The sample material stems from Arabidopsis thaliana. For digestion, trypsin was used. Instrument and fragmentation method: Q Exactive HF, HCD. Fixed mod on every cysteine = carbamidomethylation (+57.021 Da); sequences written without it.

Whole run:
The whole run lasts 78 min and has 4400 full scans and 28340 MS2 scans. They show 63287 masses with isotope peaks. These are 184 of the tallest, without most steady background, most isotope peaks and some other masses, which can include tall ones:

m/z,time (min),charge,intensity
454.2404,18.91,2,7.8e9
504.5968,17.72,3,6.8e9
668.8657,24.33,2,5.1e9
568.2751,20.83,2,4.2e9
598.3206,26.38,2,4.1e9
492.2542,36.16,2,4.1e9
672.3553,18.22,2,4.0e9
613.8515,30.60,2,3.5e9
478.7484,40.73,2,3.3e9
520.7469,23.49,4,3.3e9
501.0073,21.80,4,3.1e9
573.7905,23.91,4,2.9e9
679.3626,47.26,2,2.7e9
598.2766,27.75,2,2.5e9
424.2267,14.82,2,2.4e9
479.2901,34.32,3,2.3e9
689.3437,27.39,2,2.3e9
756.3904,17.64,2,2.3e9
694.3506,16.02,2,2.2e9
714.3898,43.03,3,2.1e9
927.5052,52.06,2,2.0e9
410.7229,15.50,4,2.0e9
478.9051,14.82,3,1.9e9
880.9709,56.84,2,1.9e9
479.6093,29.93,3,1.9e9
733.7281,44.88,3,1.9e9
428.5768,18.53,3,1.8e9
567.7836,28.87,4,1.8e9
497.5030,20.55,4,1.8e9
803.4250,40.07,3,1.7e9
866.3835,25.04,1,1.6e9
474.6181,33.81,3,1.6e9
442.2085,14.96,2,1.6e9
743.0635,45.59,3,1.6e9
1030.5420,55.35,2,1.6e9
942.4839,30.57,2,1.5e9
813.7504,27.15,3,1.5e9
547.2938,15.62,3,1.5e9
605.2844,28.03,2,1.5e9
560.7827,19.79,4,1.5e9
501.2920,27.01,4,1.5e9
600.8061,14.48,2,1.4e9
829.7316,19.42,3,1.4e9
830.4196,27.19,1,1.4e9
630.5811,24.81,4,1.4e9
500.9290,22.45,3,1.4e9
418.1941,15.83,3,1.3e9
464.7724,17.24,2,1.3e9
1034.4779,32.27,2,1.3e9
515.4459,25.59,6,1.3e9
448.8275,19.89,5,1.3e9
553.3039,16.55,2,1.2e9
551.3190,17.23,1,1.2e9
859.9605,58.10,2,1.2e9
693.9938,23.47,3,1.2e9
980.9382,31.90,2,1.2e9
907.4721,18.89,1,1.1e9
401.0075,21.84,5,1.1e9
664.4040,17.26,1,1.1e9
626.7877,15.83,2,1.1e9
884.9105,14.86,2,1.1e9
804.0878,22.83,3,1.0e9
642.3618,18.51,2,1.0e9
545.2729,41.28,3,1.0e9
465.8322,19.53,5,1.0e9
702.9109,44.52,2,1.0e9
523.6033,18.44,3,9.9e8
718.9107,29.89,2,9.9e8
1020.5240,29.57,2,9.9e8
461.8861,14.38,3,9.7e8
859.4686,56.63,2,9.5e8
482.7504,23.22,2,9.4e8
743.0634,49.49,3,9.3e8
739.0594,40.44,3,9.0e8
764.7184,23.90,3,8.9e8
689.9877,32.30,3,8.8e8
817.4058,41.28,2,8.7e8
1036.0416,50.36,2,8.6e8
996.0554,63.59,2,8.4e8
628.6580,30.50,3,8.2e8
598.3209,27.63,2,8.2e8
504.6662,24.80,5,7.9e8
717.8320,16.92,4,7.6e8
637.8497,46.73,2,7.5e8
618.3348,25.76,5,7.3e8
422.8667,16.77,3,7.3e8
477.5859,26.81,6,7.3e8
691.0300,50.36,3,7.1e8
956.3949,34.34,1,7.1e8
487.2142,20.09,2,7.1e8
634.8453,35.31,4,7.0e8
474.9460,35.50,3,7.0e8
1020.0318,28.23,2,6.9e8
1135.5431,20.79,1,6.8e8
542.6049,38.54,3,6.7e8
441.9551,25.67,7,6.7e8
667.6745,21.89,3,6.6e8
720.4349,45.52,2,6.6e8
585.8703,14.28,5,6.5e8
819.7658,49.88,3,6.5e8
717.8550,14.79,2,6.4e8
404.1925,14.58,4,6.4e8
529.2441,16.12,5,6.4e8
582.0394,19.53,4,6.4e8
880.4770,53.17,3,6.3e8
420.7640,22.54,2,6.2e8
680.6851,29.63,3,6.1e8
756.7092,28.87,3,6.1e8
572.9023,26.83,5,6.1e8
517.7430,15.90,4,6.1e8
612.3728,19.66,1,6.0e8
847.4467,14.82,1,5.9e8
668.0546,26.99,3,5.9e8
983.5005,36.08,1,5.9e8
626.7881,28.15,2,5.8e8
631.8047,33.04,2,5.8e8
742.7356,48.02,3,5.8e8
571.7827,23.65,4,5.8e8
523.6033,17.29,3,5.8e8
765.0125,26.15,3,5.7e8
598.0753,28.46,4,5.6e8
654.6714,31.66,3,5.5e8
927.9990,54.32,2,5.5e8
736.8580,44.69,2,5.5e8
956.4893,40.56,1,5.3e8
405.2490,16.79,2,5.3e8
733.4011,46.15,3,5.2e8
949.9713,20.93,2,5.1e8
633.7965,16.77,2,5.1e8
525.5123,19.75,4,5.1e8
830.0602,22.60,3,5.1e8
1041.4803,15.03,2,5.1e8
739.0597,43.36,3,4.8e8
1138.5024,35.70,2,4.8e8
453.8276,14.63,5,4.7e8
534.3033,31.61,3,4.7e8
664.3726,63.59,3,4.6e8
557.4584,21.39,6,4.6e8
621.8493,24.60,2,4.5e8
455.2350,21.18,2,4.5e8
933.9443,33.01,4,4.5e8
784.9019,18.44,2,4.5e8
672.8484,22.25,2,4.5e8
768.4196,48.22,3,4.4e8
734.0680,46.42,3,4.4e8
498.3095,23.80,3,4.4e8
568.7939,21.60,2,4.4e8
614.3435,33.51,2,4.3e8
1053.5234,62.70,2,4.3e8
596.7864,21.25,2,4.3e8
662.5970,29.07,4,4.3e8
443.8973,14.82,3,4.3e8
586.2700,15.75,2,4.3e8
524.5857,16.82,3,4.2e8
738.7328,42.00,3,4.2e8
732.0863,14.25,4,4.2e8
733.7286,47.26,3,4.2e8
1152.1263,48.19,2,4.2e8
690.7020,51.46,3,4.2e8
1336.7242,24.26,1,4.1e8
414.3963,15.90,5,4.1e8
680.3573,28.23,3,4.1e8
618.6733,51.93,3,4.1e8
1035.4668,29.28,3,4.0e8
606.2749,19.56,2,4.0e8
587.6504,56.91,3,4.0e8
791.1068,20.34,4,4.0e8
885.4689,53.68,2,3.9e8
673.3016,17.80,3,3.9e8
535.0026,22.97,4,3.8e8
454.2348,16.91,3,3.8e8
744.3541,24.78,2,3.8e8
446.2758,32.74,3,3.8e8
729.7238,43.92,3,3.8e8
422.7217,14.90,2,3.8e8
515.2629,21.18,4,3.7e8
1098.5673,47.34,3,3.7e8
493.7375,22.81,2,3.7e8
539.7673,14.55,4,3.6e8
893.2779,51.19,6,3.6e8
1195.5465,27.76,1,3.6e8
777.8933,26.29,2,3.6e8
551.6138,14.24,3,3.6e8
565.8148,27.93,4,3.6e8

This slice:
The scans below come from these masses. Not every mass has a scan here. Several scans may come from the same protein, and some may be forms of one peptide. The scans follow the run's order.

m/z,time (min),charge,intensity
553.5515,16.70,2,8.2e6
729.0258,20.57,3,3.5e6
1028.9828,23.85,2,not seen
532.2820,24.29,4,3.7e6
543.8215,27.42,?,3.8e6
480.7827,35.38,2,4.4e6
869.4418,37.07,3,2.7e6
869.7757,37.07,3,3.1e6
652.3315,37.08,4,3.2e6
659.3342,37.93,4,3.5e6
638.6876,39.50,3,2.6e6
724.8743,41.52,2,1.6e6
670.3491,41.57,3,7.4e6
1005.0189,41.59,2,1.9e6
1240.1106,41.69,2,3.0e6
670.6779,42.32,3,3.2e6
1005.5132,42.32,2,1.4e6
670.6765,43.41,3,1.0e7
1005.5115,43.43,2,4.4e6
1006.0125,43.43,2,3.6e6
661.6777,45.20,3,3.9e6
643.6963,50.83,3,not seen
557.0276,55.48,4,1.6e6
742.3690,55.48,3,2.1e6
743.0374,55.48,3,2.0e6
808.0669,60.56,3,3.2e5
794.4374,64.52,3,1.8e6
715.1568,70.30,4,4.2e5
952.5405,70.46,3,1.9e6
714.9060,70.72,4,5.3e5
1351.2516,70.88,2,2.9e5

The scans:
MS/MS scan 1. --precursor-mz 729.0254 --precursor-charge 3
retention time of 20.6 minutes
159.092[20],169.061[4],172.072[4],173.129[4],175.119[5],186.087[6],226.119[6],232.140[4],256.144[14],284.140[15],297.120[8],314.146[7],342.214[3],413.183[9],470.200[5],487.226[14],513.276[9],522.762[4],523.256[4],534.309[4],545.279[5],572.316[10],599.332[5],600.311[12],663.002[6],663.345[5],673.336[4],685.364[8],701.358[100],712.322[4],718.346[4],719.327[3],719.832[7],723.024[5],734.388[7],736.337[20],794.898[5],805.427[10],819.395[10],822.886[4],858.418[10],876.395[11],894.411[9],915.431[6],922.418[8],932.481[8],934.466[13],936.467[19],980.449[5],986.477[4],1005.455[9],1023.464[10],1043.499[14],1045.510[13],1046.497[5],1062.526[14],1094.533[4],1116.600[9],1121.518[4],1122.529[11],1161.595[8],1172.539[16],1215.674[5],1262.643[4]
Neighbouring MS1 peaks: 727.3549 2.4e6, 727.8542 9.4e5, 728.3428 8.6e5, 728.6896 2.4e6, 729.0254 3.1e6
Peak annotations:
534.309  y4
663.345  y5
734.388  y6
805.427  y7
934.466  y8
1062.526  y9
1161.595  y10
1262.643  y11
736.337  b7
922.418  b8
1023.464  b9
1122.529  b10
522.762  y9-H2O++
523.256  y9-NH3++
1005.455  b9-H2O
1094.533  a10
159.092  imm. W
Peptide call: RYAGSSNWTVQEAAECVKK with an M+1 precursor
Estimated confidence: almost certain

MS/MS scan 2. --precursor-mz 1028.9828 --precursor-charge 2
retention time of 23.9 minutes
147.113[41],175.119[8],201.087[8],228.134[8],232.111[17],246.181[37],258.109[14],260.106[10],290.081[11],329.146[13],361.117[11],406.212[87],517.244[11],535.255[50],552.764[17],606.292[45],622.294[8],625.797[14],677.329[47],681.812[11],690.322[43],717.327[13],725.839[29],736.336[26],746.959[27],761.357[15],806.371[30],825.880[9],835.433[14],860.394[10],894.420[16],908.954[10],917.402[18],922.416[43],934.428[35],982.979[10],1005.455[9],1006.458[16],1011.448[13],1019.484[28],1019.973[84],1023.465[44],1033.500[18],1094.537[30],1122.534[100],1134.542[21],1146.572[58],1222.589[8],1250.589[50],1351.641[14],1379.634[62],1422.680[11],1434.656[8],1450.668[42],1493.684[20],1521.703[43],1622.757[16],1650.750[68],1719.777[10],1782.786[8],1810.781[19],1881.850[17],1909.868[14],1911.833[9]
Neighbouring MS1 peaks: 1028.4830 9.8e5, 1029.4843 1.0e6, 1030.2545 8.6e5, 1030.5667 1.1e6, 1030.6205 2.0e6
Peak annotations:
147.113  y1
246.181  y2
406.212  y3
606.292  y5
677.329  y6
806.371  y7
934.428  y8
1033.500  y9
1134.542  y10
1434.656  y12
622.294  b6
736.336  b7
922.416  b8
1023.465  b9
1122.534  b10
1250.589  b11
625.797  b11++
1379.634  b12
690.322  b12++
1450.668  b13
725.839  b13++
1521.703  b14
761.357  b14++
1650.750  b15
825.880  b15++
1810.781  b16
517.244  y4-H2O
917.402  y8-NH3
1719.777  y16-NH3
860.394  y16-NH3++
1881.850  y17-H2O
1005.455  b9-H2O
552.764  b10-H2O++
681.812  b12-NH3++
717.327  b13-NH3++
894.420  a8
1094.537  a10
1222.589  a11
1351.641  a12
1422.680  a13
1622.757  a15
1782.786  a16
1019.484  precursor-H2O++
1019.973  precursor-NH3++
201.087  EA internal
228.134  VQ internal
232.111  CV-CO internal
258.109  QE internal
260.106  CV internal
290.081  EC internal
329.146  QEA internal
361.117  AEC internal
1006.458  b9-H2O isotope
Peptide call: RYAGSSNWTVQEAAECVK with an M+1 precursor
Estimated confidence: almost certain

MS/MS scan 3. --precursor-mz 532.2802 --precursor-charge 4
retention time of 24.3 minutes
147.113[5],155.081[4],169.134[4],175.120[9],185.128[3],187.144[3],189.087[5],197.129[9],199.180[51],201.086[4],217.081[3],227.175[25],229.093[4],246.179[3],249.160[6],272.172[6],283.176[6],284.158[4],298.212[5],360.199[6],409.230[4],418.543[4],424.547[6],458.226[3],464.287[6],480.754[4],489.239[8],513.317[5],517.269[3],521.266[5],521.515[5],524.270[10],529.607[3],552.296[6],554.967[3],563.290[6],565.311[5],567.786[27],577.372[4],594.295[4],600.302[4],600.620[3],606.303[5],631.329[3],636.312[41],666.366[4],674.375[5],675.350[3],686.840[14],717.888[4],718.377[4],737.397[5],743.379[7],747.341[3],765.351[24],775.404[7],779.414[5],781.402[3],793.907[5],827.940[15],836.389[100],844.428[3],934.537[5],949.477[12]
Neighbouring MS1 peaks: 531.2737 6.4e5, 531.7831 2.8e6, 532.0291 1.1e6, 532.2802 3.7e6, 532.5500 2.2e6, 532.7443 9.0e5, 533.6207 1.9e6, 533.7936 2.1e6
Peak annotations:
175.120  y1
272.172  y2
409.230  y3
666.366  y5
781.402  y6
674.375  y11++
717.888  y12++
775.404  y13++
517.269  y13+++
554.967  y14+++
Peptide call: EGYIIDSPKELVDEKHPR with an M+1 precursor
Estimated confidence: highly likely

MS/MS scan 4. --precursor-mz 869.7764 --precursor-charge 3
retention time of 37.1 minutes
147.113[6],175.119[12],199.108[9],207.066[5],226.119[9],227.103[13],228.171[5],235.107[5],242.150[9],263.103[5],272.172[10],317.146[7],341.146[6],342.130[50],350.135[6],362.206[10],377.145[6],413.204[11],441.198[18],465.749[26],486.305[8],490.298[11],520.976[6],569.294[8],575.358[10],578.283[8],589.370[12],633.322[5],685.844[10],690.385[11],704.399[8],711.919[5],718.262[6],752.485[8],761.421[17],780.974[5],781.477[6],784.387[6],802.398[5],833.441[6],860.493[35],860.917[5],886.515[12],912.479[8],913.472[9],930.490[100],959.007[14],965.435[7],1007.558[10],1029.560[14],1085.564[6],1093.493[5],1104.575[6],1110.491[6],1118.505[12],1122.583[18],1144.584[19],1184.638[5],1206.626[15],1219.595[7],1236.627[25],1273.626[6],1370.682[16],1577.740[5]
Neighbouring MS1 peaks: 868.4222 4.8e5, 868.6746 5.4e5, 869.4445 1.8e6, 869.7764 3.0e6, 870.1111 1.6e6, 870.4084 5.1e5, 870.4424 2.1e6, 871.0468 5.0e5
Peak annotations:
147.113  y1
362.206  y3
490.298  y4
589.370  y5
704.399  y6
833.441  y7
930.490  y8
465.749  y8++
1029.560  y9
1144.584  y10
1273.626  y11
1370.682  y12
685.844  y12++
228.171  b2
575.358  b5
690.385  b6
761.421  b7
860.493  b8
1007.558  b9
1122.583  b10
1236.627  b11
1577.740  b14
912.479  y8-H2O
913.472  y8-NH3
1104.575  b10-H2O
1219.595  b11-NH3
199.108  PE-CO internal
227.103  PE internal
235.107  YA internal
263.103  FD internal
341.146  NPE internal
342.130  PED internal
377.145  FDN internal
441.198  PEDV internal
569.294  PEDVK internal
Peptide call: KVYALDAVFDNPEDVPEDVKTNK with an M+1 precursor
Estimated confidence: almost certain

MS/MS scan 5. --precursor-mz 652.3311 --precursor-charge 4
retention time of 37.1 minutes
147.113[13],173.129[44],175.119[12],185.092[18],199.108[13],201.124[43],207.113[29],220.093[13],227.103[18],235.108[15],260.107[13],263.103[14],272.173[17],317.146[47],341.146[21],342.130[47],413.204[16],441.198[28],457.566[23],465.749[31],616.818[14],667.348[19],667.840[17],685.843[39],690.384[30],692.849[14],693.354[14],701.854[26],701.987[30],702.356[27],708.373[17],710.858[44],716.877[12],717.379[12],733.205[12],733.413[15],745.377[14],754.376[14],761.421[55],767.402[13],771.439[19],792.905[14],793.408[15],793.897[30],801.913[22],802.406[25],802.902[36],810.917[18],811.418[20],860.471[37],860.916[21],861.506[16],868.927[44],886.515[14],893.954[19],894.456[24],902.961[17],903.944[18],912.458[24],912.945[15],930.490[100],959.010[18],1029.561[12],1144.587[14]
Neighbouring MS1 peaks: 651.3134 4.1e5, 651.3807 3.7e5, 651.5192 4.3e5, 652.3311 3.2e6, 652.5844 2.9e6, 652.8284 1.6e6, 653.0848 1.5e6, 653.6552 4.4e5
Peak annotations:
147.113  y1
930.490  y8
465.749  y8++
1029.561  y9
1144.587  y10
685.843  y12++
457.566  y12+++
690.384  b6
761.421  b7
667.348  b12++
341.146  NPE internal
342.130  PED internal
441.198  PEDV internal
Peptide call: KVYALDAVFDNPEDVPEDVKTNK
Estimated confidence: highly likely

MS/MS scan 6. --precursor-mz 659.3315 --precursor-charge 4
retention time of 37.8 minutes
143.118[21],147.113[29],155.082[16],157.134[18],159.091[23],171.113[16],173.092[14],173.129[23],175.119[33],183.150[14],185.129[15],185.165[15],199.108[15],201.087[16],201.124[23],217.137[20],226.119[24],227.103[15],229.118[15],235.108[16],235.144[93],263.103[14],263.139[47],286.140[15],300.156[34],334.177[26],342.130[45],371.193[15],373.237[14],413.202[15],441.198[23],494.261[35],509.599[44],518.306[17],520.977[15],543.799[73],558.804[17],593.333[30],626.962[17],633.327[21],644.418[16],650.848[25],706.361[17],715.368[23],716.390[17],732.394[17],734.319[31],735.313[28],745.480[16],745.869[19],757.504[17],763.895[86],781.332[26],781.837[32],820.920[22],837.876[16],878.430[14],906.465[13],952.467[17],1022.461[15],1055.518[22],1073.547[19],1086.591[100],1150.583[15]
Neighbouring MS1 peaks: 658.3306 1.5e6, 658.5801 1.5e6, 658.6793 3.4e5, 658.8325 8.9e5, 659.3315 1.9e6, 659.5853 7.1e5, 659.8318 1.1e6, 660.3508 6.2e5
Peak annotations:
175.119  y1
518.306  y4
373.237  y6++
1086.591  y9
543.799  y9++
593.333  y10++
650.848  y11++
715.368  y12++
763.895  y13++
509.599  y13+++
820.920  y14++
878.430  y15++
263.139  b2
334.177  b3
633.327  b6
732.394  b7
706.361  y12-H2O++
235.144  a2
143.118  AV-CO internal
157.134  AL-CO internal
171.113  AV internal
185.129  AL internal
199.108  PE-CO internal
201.124  LD-CO internal
227.103  PE internal
229.118  LD internal
235.108  YA internal
263.103  FD internal
286.140  DAV internal
300.156  ALD internal
342.130  PED internal
371.193  ALDA internal
441.198  PEDV internal
Peptide call: VYALDAVFDNPEDVPEDVKTNKR
Estimated confidence: almost certain

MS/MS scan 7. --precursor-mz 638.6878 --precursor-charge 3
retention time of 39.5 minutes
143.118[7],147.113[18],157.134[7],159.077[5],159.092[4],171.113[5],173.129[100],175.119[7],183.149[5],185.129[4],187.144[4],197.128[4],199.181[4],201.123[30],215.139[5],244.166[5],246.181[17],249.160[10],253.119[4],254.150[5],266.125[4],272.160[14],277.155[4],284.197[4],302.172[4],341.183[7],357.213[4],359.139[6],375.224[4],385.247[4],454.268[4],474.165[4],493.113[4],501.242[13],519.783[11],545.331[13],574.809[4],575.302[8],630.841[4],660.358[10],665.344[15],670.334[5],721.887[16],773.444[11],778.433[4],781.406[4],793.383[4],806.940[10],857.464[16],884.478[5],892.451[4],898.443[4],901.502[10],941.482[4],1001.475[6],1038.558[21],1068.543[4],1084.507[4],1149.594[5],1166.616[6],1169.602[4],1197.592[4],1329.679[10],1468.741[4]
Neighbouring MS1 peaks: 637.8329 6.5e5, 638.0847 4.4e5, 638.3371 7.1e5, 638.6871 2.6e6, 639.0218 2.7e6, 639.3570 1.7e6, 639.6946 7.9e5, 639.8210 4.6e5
Peak annotations:
147.113  y1
246.181  y2
375.224  y3
545.331  y5
660.358  y6
773.444  y7
901.502  y8
1038.558  y9
519.783  y9++
1166.616  y10
1329.679  y11
665.344  y11++
721.887  y12++
778.433  y13++
806.940  y14++
857.464  y15++
201.123  b2
302.172  b3
357.213  y3-H2O
1149.594  y10-NH3
574.809  y10-H2O++
575.302  y10-NH3++
341.183  b4-H2O
454.268  b5-H2O
173.129  a2
143.118  GI-CO internal
159.077  TG internal
171.113  GI internal
187.144  LT-CO internal
197.128  LT-H2O internal
215.139  LT internal
249.160  IY-CO internal
254.150  LTG-H2O internal
266.125  QH internal
272.160  LTG internal
277.155  IY internal
284.197  GII internal
385.247  LTGI internal
Peptide call: SLTGIIYQHQIDGLEVK
Estimated confidence: almost certain

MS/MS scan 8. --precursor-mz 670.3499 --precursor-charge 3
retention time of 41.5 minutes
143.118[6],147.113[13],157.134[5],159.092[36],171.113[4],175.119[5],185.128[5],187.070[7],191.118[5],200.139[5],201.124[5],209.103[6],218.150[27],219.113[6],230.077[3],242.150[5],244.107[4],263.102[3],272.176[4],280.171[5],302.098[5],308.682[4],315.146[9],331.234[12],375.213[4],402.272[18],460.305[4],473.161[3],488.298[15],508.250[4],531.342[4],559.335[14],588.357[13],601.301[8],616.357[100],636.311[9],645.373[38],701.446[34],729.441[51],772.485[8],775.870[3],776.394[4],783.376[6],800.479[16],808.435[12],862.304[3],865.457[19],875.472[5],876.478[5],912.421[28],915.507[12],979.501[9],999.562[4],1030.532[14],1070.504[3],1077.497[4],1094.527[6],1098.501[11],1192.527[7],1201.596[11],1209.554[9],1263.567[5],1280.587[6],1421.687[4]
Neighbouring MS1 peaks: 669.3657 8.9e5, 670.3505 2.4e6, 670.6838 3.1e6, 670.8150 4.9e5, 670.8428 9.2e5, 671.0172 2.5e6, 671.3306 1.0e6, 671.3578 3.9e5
Peak annotations:
147.113  y1
218.150  y2
331.234  y3
402.272  y4
588.357  y5
645.373  y6
808.435  y7
865.457  y8
979.501  y9
1094.527  y10
1209.554  y11
1280.587  y12
375.213  b3
488.298  b4
559.335  b5
280.171  b5++
616.357  b6
308.682  b6++
729.441  b7
800.479  b8
915.507  b9
1030.532  b10
1201.596  b12
601.301  b12++
1421.687  b14
200.139  y2-H2O
201.124  y2-NH3
1077.497  y10-NH3
1192.527  y11-NH3
1263.567  y12-NH3
460.305  a4
531.342  a5
701.446  a7
772.485  a8
143.118  GI-CO internal
157.134  IA-CO internal
171.113  GI internal
185.128  IA internal
187.070  AD internal
191.118  AF-CO internal
219.113  AF internal
230.077  DN internal
242.150  IAG internal
244.107  GW internal
302.098  ADD internal
315.146  GWA internal
159.092  imm. W
Peptide call: RAFIAGIADDNGYGWAIAK
Estimated confidence: almost certain

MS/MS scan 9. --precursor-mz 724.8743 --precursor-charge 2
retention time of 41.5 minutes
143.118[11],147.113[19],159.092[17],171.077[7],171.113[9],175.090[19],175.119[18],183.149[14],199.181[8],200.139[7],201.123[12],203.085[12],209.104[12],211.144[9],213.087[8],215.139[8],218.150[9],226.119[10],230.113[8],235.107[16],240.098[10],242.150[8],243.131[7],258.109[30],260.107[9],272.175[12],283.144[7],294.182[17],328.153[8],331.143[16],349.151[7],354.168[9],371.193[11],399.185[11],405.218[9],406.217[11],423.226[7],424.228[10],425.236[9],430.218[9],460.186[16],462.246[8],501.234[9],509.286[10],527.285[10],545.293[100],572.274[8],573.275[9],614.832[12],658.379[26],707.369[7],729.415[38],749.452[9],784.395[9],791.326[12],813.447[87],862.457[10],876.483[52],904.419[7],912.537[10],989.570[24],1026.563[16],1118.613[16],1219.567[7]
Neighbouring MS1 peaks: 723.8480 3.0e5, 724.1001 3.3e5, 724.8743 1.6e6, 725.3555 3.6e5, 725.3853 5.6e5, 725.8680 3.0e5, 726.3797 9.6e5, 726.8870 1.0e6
Peak annotations:
147.113  y1
218.150  y2
545.293  y5
658.379  y6
729.415  y7
876.483  y8
989.570  y9
1118.613  y10
203.085  b2
331.143  b3
460.186  b4
573.275  b5
200.139  y2-H2O
201.123  y2-NH3
527.285  y5-H2O
614.832  y11-H2O++
175.090  a2
183.149  LP-CO internal
211.144  LP internal
230.113  QE-CO internal
240.098  QE-H2O internal
258.109  QE internal
260.107  MQ internal
328.153  PTE internal
371.193  QEL internal
399.185  PTEA internal
Peptide call: AMQELFALPTEAK
Estimated confidence: highly likely

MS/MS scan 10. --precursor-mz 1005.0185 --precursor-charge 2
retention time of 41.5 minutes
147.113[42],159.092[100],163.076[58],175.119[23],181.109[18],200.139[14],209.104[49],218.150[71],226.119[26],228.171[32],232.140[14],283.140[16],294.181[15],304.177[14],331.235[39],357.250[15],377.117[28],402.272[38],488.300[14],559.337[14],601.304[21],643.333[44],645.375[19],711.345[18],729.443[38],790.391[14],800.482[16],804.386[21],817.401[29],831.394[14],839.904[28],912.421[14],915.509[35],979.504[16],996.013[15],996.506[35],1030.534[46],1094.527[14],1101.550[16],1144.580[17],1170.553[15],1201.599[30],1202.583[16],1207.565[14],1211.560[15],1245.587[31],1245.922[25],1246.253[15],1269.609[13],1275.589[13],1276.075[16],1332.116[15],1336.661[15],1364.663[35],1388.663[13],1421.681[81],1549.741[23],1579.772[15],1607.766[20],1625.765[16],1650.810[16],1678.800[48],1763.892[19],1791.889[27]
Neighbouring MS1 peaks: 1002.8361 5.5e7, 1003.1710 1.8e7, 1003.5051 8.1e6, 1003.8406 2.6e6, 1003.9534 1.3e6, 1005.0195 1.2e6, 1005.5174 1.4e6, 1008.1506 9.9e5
The same neutral mass as scan 8, in a different charge state and at about the same time. The peaks in common include that scan's b14, y1, y2, y3, y4, y6, y9 and y10.
Peak annotations:
147.113  y1
218.150  y2
331.235  y3
402.272  y4
645.375  y6
979.504  y9
1094.527  y10
488.300  b4
559.337  b5
729.443  b7
800.482  b8
915.509  b9
1030.534  b10
1144.580  b11
1201.599  b12
601.304  b12++
1364.663  b13
1421.681  b14
711.345  b14++
1607.766  b15
804.386  b15++
1678.800  b16
839.904  b16++
1791.889  b17
200.139  y2-H2O
1763.892  y17-H2O
831.394  b16-NH3++
1336.661  a13
1579.772  a15
1650.810  a16
996.013  precursor-H2O++
996.506  precursor-NH3++
159.092  imm. W
Peptide call: RAFIAGIADDNGYGWAIAK
Estimated confidence: almost certain

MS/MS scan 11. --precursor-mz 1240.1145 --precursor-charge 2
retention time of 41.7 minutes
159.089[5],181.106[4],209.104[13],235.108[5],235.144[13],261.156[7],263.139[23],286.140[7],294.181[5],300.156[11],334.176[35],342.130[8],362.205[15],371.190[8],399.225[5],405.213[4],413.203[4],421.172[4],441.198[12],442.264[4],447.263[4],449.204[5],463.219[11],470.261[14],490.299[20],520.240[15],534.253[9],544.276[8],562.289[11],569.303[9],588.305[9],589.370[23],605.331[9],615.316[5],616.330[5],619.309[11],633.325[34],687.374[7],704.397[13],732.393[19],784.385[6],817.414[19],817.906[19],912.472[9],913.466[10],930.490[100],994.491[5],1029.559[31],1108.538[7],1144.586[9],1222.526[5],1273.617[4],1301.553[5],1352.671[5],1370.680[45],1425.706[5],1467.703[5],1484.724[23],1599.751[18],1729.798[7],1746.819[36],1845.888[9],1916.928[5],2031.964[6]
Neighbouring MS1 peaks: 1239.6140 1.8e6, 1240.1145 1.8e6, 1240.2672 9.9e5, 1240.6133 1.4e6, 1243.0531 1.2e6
Peak annotations:
261.156  y2
362.205  y3
490.299  y4
589.370  y5
704.397  y6
930.490  y8
1029.559  y9
1144.586  y10
1370.680  y12
1484.724  y13
1599.751  y14
1746.819  y15
1845.888  y16
1916.928  y17
2031.964  y18
263.139  b2
334.176  b3
447.263  b4
562.289  b5
633.325  b6
732.393  b7
994.491  b9
1108.538  b10
687.374  y6-NH3
912.472  y8-H2O
913.466  y8-NH3
1352.671  y12-H2O
1467.703  y13-NH3
1729.798  y15-NH3
544.276  b5-H2O
615.316  b6-H2O
235.144  a2
605.331  a6
235.108  YA internal
286.140  DAV internal
300.156  ALD internal
342.130  PED internal
371.190  ALDA internal
399.225  LDAV internal
441.198  PEDV internal
463.219  YALD internal
Peptide call: VYALDAVFDNPEDVPEDVKTNK with an M+1 precursor
Estimated confidence: almost certain

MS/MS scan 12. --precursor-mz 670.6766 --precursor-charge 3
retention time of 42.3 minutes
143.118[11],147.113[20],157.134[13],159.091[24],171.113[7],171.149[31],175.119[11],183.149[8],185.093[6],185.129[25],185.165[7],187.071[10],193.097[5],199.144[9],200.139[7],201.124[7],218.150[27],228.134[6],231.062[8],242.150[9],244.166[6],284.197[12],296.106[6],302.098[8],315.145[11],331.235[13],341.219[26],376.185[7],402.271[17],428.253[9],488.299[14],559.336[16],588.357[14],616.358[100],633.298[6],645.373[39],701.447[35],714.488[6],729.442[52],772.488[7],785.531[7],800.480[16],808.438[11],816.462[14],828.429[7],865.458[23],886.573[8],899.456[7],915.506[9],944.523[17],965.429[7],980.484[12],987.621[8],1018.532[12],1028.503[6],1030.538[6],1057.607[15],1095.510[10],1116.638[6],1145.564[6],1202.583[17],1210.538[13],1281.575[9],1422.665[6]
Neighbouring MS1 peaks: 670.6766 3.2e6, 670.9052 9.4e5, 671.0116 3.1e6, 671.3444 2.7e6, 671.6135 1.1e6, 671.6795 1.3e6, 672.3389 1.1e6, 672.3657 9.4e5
Relative to scan 8, the neutral mass is about 0.98 Da heavier. Shared peaks include scan 8's y1, y2, y3, y4, y5, y6, y7 and y8. Moved by the same mass: that scan's b12 to 1202.583, b14 to 1422.665, y9 to 980.484, y10 to 1095.510, y11 to 1210.538.
Peak annotations:
147.113  y1
218.150  y2
331.235  y3
402.271  y4
588.357  y5
645.373  y6
808.438  y7
865.458  y8
980.484  y9
1095.510  y10
1210.538  y11
1281.575  y12
488.299  b4
559.336  b5
616.358  b6
729.442  b7
800.480  b8
915.506  b9
1030.538  b10
1145.564  b11
1202.583  b12
1422.665  b14
200.139  y2-H2O
201.124  y2-NH3
701.447  a7
772.488  a8
143.118  GI-CO internal
157.134  IA-CO internal
171.113  GI internal
185.129  IA internal
187.071  AD internal
231.062  DD internal
242.150  IAG internal
302.098  ADD internal
315.145  GWA internal
159.091  imm. W
Peptide call: RAFIAGIADDN[+0.9840]GYGWAIAK
Estimated confidence: almost certain

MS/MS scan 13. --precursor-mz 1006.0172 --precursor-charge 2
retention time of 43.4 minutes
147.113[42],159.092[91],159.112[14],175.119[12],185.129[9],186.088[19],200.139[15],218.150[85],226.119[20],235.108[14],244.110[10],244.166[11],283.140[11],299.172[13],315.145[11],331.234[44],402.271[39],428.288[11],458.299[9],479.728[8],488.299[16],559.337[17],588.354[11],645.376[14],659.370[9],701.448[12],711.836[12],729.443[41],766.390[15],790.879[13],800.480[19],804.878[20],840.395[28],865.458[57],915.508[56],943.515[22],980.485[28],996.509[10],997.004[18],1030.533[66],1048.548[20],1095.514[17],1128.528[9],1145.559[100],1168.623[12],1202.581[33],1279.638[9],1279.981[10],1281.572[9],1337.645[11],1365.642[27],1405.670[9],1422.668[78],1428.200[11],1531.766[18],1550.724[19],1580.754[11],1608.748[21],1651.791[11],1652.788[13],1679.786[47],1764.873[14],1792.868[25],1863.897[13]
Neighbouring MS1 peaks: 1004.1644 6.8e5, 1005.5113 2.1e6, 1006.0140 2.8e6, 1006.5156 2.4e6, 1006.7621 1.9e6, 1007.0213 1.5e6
Peak annotations:
147.113  y1
218.150  y2
331.234  y3
402.271  y4
588.354  y5
645.376  y6
865.458  y8
980.485  y9
1095.514  y10
1281.572  y12
488.299  b4
559.337  b5
729.443  b7
800.480  b8
915.508  b9
1030.533  b10
1145.559  b11
1202.581  b12
1365.642  b13
1422.668  b14
711.836  b14++
1608.748  b15
804.878  b15++
1679.786  b16
840.395  b16++
1792.868  b17
1863.897  b18
200.139  y2-H2O
1764.873  y17-H2O
1128.528  b11-NH3
701.448  a7
1337.645  a13
1580.754  a15
1651.791  a16
996.509  precursor-H2O++
997.004  precursor-NH3++
185.129  IA internal
244.110  GW internal
315.145  GWA internal
159.092  imm. W
1652.788  a16 isotope
Peptide call: RAFIAGIADDN[+0.9840]GYGWAIAK with an M+1 precursor
Estimated confidence: highly likely

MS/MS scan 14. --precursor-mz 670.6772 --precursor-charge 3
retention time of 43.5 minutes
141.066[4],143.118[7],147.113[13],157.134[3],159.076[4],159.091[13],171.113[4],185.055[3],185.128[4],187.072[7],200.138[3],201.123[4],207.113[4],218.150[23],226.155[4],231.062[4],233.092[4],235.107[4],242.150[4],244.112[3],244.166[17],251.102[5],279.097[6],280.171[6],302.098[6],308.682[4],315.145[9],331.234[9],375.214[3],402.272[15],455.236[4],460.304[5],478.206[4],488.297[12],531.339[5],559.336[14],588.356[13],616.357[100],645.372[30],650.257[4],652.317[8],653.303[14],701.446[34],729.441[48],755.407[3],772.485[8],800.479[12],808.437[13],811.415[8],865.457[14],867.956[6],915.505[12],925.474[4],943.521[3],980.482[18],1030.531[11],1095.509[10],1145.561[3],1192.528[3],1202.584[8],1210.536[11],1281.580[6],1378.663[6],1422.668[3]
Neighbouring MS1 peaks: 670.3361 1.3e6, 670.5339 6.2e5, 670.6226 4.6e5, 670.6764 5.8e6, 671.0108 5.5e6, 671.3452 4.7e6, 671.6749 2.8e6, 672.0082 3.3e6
The same precursor as scan 12. The peaks in common include that scan's y5, y6, y7, y8, y9, y10, y11 and y12.
Peak annotations:
147.113  y1
218.150  y2
331.234  y3
402.272  y4
588.356  y5
645.372  y6
808.437  y7
865.457  y8
980.482  y9
1095.509  y10
1210.536  y11
1281.580  y12
375.214  b3
488.297  b4
559.336  b5
280.171  b5++
616.357  b6
308.682  b6++
729.441  b7
800.479  b8
915.505  b9
1030.531  b10
1145.561  b11
1202.584  b12
1422.668  b14
200.138  y2-H2O
201.123  y2-NH3
1192.528  y11-H2O
460.304  a4
531.339  a5
701.446  a7
772.485  a8
143.118  GI-CO internal
157.134  IA-CO internal
159.076  AD-CO internal
171.113  GI internal
185.128  IA internal
187.072  AD internal
231.062  DD internal
242.150  IAG internal
302.098  ADD internal
315.145  GWA internal
478.206  YGWA internal
159.091  imm. W
Peptide call: RAFIAGIADDN[+0.9840]GYGWAIAK
Estimated confidence: almost certain

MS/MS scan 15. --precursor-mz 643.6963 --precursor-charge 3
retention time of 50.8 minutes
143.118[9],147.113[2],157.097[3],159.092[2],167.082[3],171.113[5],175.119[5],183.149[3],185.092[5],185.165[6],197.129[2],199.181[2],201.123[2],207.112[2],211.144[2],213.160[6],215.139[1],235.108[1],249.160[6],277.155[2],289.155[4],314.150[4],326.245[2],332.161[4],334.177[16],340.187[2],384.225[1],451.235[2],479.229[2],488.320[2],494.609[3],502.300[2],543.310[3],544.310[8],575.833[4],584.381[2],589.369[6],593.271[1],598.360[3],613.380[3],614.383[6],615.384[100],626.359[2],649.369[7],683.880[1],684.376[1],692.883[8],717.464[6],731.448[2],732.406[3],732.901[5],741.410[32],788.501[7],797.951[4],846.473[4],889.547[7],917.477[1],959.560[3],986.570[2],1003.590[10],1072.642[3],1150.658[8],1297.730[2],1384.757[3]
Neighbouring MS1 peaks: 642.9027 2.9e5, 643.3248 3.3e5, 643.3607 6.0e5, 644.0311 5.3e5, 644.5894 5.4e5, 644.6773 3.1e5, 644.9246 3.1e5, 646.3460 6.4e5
Peak annotations: no assignments
Peptide call: no peptide assigned

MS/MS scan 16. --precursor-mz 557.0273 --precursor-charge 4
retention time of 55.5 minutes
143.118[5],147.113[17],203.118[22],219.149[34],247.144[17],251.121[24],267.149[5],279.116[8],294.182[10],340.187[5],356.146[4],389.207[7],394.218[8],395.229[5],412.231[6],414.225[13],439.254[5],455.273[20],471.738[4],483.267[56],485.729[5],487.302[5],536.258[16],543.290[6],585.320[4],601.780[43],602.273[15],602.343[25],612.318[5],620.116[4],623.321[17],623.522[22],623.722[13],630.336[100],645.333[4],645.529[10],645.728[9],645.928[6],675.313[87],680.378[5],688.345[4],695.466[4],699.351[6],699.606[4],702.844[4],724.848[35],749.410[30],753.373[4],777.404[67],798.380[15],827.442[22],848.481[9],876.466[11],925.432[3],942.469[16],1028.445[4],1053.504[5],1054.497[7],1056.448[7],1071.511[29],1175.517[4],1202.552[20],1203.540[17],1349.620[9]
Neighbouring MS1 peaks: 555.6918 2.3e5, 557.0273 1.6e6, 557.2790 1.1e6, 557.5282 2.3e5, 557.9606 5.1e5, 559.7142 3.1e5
Peak annotations:
147.113  y1
294.182  y2
395.229  y3
680.378  y5
827.442  y6
414.225  y6++
942.469  y7
471.738  y7++
1071.511  y8
536.258  y8++
1202.552  y9
601.780  y9++
1349.620  y10
675.313  y10++
724.848  y11++
798.380  y12++
412.231  b4
483.267  b5
630.336  b6
777.404  b7
389.207  b7++
876.466  b8
1053.504  y8-H2O
394.218  b4-H2O
455.273  a5
602.343  a6
749.410  a7
848.481  a8
219.149  FV-CO internal
247.144  FV internal
251.121  FM-CO internal
279.116  FM internal
Peptide call: RPASAFFVFMEDFRETFK
Estimated confidence: almost certain

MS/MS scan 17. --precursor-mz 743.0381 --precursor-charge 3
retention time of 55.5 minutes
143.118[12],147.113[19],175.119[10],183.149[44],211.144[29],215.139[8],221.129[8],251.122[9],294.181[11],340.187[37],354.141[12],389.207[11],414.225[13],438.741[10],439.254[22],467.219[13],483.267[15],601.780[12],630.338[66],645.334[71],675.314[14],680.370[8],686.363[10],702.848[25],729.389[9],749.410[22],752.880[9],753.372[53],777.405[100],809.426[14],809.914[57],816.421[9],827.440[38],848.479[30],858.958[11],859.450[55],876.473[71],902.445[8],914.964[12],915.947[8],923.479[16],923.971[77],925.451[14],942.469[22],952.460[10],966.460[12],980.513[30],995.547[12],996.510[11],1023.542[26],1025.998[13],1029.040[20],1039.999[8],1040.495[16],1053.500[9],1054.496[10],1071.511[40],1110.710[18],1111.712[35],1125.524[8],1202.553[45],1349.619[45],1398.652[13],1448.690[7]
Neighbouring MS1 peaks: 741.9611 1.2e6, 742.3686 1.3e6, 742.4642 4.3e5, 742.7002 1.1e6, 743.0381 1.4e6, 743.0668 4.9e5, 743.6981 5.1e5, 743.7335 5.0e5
Peak annotations:
147.113  y1
294.181  y2
680.370  y5
827.440  y6
414.225  y6++
942.469  y7
1071.511  y8
1202.553  y9
601.780  y9++
1349.619  y10
675.314  y10++
1448.690  y11
483.267  b5
630.338  b6
777.405  b7
389.207  b7++
876.473  b8
438.741  b8++
1023.542  b9
1398.652  b12
966.460  b16++
1039.999  b17++
809.426  y6-H2O
925.451  y7-NH3
1053.500  y8-H2O
1025.998  y17-H2O++
859.450  b8-NH3
749.410  a7
848.479  a8
995.547  a9
1040.495  b17++ isotope
1054.496  y8-H2O isotope
Peptide call: RPASAFFVFMEDFRETFK with an M+2 precursor
Estimated confidence: almost certain

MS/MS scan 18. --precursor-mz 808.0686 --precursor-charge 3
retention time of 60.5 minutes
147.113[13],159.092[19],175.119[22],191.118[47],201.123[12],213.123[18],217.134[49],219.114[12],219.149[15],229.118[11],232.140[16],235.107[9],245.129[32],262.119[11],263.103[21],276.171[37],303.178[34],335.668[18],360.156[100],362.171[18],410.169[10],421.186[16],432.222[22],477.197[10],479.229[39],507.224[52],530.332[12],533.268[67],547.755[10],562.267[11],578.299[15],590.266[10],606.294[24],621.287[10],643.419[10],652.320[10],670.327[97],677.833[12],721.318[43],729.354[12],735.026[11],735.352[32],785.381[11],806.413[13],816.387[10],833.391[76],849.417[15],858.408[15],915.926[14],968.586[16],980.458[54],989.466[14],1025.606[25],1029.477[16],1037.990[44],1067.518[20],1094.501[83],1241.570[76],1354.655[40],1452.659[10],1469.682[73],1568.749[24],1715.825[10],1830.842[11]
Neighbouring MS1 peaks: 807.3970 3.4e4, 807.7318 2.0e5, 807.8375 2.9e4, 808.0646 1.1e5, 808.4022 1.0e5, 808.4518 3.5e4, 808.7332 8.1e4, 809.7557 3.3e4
Peak annotations:
175.119  y1
232.140  y2
303.178  y3
432.222  y4
533.268  y5
670.327  y6
335.668  y6++
833.391  y7
980.458  y8
1094.501  y9
547.755  y9++
1241.570  y10
621.287  y10++
1354.655  y11
677.833  y11++
1469.682  y12
735.352  y12++
1568.749  y13
1715.825  y14
858.408  y14++
1830.842  y15
915.926  y15++
989.466  y16++
1037.990  y17++
735.026  y18+++
219.114  b2
1067.518  b9
652.320  y6-H2O
1452.659  y12-NH3
1029.477  y17-NH3++
191.118  a2
201.123  DL-CO internal
217.134  PF-CO internal
229.118  DL internal
235.107  FD-CO internal
245.129  PF internal
262.119  FN internal
263.103  FD internal
276.171  FK internal
360.156  PFD internal
362.171  DFV internal
410.169  FDF internal
477.197  DFVD internal
507.224  PFDF internal
606.294  PFDFV internal
721.318  PFDFVD internal
Peptide call: AFKPFDFVDLFNFYHTEAGR with an M+1 precursor
Estimated confidence: almost certain

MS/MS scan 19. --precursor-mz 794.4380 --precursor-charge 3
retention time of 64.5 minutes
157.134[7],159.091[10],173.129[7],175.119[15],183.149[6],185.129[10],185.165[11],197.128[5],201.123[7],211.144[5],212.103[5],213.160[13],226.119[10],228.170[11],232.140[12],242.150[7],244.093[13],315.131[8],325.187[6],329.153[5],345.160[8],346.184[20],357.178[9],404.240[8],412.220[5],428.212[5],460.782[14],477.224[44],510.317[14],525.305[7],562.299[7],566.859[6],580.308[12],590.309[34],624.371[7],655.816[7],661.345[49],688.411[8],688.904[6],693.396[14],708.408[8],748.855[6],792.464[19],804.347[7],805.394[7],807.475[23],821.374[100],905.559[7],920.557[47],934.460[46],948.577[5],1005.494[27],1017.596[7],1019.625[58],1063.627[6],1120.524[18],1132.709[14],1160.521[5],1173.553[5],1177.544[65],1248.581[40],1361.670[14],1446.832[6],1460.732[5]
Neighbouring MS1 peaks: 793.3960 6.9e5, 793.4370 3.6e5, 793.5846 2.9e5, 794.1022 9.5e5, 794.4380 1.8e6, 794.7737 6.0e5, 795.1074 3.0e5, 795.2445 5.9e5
Peak annotations:
175.119  y1
232.140  y2
346.184  y3
477.224  y4
590.309  y5
661.345  y6
821.374  y7
934.460  y8
1005.494  y9
1120.524  y10
1177.544  y11
1248.581  y12
1361.670  y13
1460.732  y14
228.170  b2
708.408  b7
807.475  b8
404.240  b8++
920.557  b9
460.782  b9++
1019.625  b10
510.317  b10++
1132.709  b11
566.859  b11++
1446.832  b15
329.153  y3-NH3
804.347  y7-NH3
1160.521  y11-NH3
211.144  b2-NH3
157.134  IA-CO internal
173.129  TV-CO internal
185.129  IA internal
185.165  VI-CO internal
201.123  TV internal
212.103  PN internal
213.160  VI internal
242.150  IAG internal
244.093  AGD internal
315.131  AGDA internal
345.160  ALC internal
357.178  IAGD internal
412.220  PNTV internal
525.305  PNTVI internal
580.308  PAPNTV internal
624.371  PNTVIV internal
Peptide call: VKPAPNTVIVIAGDALCALMNGR with an M+1 precursor
Estimated confidence: almost certain

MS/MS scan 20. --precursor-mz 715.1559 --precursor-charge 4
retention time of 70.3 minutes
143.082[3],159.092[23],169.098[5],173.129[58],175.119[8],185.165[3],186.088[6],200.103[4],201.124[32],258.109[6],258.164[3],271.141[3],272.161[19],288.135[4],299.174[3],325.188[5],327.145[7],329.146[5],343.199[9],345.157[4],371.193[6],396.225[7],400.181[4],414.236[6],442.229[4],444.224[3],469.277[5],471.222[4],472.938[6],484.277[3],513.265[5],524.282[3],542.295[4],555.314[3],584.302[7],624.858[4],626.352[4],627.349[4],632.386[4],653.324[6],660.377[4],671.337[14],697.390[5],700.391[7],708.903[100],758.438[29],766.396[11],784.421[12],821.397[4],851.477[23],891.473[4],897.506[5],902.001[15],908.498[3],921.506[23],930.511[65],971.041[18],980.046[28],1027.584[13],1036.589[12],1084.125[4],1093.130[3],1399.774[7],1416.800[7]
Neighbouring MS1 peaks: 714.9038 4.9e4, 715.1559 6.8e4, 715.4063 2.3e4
Peak annotations:
175.119  y1
632.386  y5
908.498  y7
624.858  y10++
660.377  y11++
1416.800  y12
708.903  y12++
472.938  y12+++
758.438  y13++
851.477  y14++
902.001  y15++
930.511  y16++
980.046  y17++
1036.589  y18++
1093.130  y19++
201.124  b2
272.161  b3
343.199  b4
414.236  b5
542.295  b7
671.337  b8
784.421  b9
897.506  b10
891.473  y7-NH3
1399.774  y12-NH3
700.391  y12-NH3++
921.506  y16-H2O++
971.041  y17-H2O++
1027.584  y18-H2O++
1084.125  y19-H2O++
325.188  b4-H2O
396.225  b5-H2O
524.282  b7-H2O
653.324  b8-H2O
173.129  a2
143.082  AA internal
169.098  PA internal
200.103  AAG internal
258.109  GAE internal
271.141  AAAG internal
288.135  TW internal
299.174  ALN internal
327.145  GTW-H2O internal
329.146  AGAE internal
345.157  GTW internal
371.193  GAEI internal
444.224  VGTW internal
159.092  imm. W
Peptide call: SLAAAGAEILVGTWVPALNIFETSLRR with an M+2 precursor
Estimated confidence: almost certain

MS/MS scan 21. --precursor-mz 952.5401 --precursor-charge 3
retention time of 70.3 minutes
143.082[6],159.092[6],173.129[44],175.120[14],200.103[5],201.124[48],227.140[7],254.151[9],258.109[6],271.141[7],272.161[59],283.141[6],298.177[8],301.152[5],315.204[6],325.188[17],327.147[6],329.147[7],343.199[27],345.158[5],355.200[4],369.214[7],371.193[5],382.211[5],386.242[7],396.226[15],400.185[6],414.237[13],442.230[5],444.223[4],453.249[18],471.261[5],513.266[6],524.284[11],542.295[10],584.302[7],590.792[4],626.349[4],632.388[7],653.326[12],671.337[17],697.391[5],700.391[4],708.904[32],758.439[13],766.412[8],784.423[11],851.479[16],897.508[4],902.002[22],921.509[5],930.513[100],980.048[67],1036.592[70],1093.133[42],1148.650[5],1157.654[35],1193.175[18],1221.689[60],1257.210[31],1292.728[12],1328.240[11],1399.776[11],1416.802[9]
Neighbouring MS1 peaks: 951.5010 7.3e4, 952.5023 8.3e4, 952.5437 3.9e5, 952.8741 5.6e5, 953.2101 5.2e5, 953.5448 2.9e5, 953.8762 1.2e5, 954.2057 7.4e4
Peak annotations:
175.120  y1
632.388  y5
1416.802  y12
708.904  y12++
758.439  y13++
851.479  y14++
902.002  y15++
930.513  y16++
980.048  y17++
1036.592  y18++
1093.133  y19++
1157.654  y20++
1193.175  y21++
1221.689  y22++
1257.210  y23++
1292.728  y24++
1328.240  y25++
201.124  b2
272.161  b3
343.199  b4
414.237  b5
471.261  b6
542.295  b7
671.337  b8
784.423  b9
897.508  b10
1399.776  y12-NH3
700.391  y12-NH3++
921.509  y16-H2O++
1148.650  y20-H2O++
254.151  b3-H2O
325.188  b4-H2O
396.226  b5-H2O
453.249  b6-H2O
524.284  b7-H2O
653.326  b8-H2O
766.412  b9-H2O
173.129  a2
315.204  a4
386.242  a5
143.082  AA internal
200.103  AAG internal
258.109  GAE internal
271.141  AAAG internal
327.147  GTW-H2O internal
329.147  AGAE internal
345.158  GTW internal
371.193  GAEI internal
444.223  VGTW internal
159.092  imm. W
Peptide call: SLAAAGAEILVGTWVPALNIFETSLRR
Estimated confidence: highly likely

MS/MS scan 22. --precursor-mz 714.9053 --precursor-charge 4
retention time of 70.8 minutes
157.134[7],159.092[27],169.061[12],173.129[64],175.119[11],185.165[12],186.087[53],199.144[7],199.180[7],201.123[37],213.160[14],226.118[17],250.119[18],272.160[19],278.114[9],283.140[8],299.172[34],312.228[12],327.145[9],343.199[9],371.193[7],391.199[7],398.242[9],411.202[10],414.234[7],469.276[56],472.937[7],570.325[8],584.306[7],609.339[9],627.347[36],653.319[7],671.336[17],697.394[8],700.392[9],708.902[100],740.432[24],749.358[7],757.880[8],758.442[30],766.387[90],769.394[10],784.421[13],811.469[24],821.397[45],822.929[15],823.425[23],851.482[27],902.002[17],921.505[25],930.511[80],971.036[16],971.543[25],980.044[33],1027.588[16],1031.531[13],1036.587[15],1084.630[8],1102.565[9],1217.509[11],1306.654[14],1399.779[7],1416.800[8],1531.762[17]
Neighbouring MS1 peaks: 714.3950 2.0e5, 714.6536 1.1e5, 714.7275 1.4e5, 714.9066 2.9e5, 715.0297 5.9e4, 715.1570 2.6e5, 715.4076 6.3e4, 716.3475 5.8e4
Peak annotations:
175.119  y1
1416.800  y12
708.902  y12++
472.937  y12+++
758.442  y13++
851.482  y14++
902.002  y15++
930.511  y16++
980.044  y17++
1036.587  y18++
201.123  b2
272.160  b3
343.199  b4
414.234  b5
671.336  b8
784.421  b9
1399.779  y12-NH3
700.392  y12-NH3++
921.505  y16-H2O++
971.036  y17-H2O++
1027.588  y18-H2O++
173.129  a2
185.165  LV-CO internal
213.160  LV internal
299.172  ALN internal
371.193  GAEI internal
159.092  imm. W
971.543  y17-H2O++ isotope
Peptide call: SLAAAGAEILVGTWVPALNIFETSLRR with an M+1 precursor
Estimated confidence: almost certain

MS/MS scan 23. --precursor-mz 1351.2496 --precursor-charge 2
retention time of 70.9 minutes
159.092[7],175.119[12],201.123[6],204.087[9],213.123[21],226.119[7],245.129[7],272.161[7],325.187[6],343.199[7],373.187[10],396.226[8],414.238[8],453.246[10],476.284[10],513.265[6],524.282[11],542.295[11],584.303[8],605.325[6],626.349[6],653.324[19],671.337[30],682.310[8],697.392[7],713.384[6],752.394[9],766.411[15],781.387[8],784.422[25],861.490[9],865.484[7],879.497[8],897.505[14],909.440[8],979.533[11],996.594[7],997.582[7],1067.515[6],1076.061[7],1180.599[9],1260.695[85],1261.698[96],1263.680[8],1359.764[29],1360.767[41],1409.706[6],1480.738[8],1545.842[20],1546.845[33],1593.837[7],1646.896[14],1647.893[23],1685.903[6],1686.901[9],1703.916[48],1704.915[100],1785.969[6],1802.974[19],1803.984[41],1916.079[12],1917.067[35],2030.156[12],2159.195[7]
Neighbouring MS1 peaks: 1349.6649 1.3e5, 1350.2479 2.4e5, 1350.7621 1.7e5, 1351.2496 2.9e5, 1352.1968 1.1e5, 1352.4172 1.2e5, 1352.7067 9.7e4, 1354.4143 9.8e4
Peak annotations:
175.119  y1
476.284  y4
605.325  y5
752.394  y6
865.484  y7
979.533  y8
1260.695  y11
1359.764  y12
1545.842  y13
1646.896  y14
1703.916  y15
1802.974  y16
1916.079  y17
201.123  b2
272.161  b3
343.199  b4
414.238  b5
542.295  b7
671.337  b8
784.422  b9
897.505  b10
1685.903  y15-H2O
1686.901  y15-NH3
1785.969  y16-NH3
325.187  b4-H2O
396.226  b5-H2O
453.246  b6-H2O
524.282  b7-H2O
653.324  b8-H2O
766.411  b9-H2O
879.497  b10-H2O
159.092  imm. W
1261.698  y11 isotope
1360.767  y12 isotope
1546.845  y13 isotope
1647.893  y14 isotope
1704.915  y15 isotope
1803.984  y16 isotope
1917.067  y17 isotope
Peptide call: SLAAAGAEILVGTWVPALNIFETSLR with an M+2 precursor
Estimated confidence: almost certain

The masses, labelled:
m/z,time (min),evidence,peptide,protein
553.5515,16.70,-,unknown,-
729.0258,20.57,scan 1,RYAGSSNWTVQEAAECVKK with an M+1 precursor,MOD1
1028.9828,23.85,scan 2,RYAGSSNWTVQEAAECVK with an M+1 precursor,MOD1
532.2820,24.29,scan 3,EGYIIDSPKELVDEKHPR with an M+1 precursor,AOP3
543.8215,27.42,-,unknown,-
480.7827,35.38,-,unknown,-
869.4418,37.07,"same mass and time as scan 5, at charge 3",KVYALDAVFDNPEDVPEDVKTNK,MOD1
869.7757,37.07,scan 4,KVYALDAVFDNPEDVPEDVKTNK with an M+1 precursor,MOD1
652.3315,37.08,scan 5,KVYALDAVFDNPEDVPEDVKTNK,MOD1
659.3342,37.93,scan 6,VYALDAVFDNPEDVPEDVKTNKR,MOD1
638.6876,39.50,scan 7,SLTGIIYQHQIDGLEVK,AOP3
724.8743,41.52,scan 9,AMQELFALPTEAK,AOP3
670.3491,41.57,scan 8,RAFIAGIADDNGYGWAIAK,MOD1
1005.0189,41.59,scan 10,RAFIAGIADDNGYGWAIAK,MOD1
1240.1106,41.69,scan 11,VYALDAVFDNPEDVPEDVKTNK with an M+1 precursor,MOD1
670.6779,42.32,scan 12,RAFIAGIADDN[+0.9840]GYGWAIAK,MOD1
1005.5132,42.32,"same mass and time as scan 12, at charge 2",RAFIAGIADDN[+0.9840]GYGWAIAK,MOD1
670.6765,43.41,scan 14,RAFIAGIADDN[+0.9840]GYGWAIAK,MOD1
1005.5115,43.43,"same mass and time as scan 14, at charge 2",RAFIAGIADDN[+0.9840]GYGWAIAK,MOD1
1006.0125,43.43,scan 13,RAFIAGIADDN[+0.9840]GYGWAIAK with an M+1 precursor,MOD1
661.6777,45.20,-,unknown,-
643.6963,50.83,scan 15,unknown,-
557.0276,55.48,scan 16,RPASAFFVFMEDFRETFK,HMGB2
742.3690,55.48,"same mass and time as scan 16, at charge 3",RPASAFFVFMEDFRETFK,HMGB2
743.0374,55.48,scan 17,RPASAFFVFMEDFRETFK with an M+2 precursor,HMGB2
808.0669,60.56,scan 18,AFKPFDFVDLFNFYHTEAGR with an M+1 precursor,AOP3
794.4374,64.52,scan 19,VKPAPNTVIVIAGDALCALMNGR with an M+1 precursor,AOP3
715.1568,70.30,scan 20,SLAAAGAEILVGTWVPALNIFETSLRR with an M+2 precursor,MOD1
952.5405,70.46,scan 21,SLAAAGAEILVGTWVPALNIFETSLRR,MOD1
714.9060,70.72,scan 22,SLAAAGAEILVGTWVPALNIFETSLRR with an M+1 precursor,MOD1
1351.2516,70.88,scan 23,SLAAAGAEILVGTWVPALNIFETSLR with an M+2 precursor,MOD1

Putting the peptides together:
- Scans 1, 2, 4, 5, 6, 8, 10, 11, 12, 13, 14, 20, 21, 22 and 23: 8 peptides of Enoyl-[acyl-carrier-protein] reductase [NADH], chloroplastic (MOD1, Q9SLA8). These scans cover residues 96-141 and 160-201 of its 390 residues.
- Scans 3, 7, 9, 18 and 19: 5 peptides of 2-oxoglutarate-dependent dioxygenase AOP3 (AOP3, Q9ZTA1). These scans cover residues 60-72, 283-299, 308-330 and 358-395 of its 411 residues.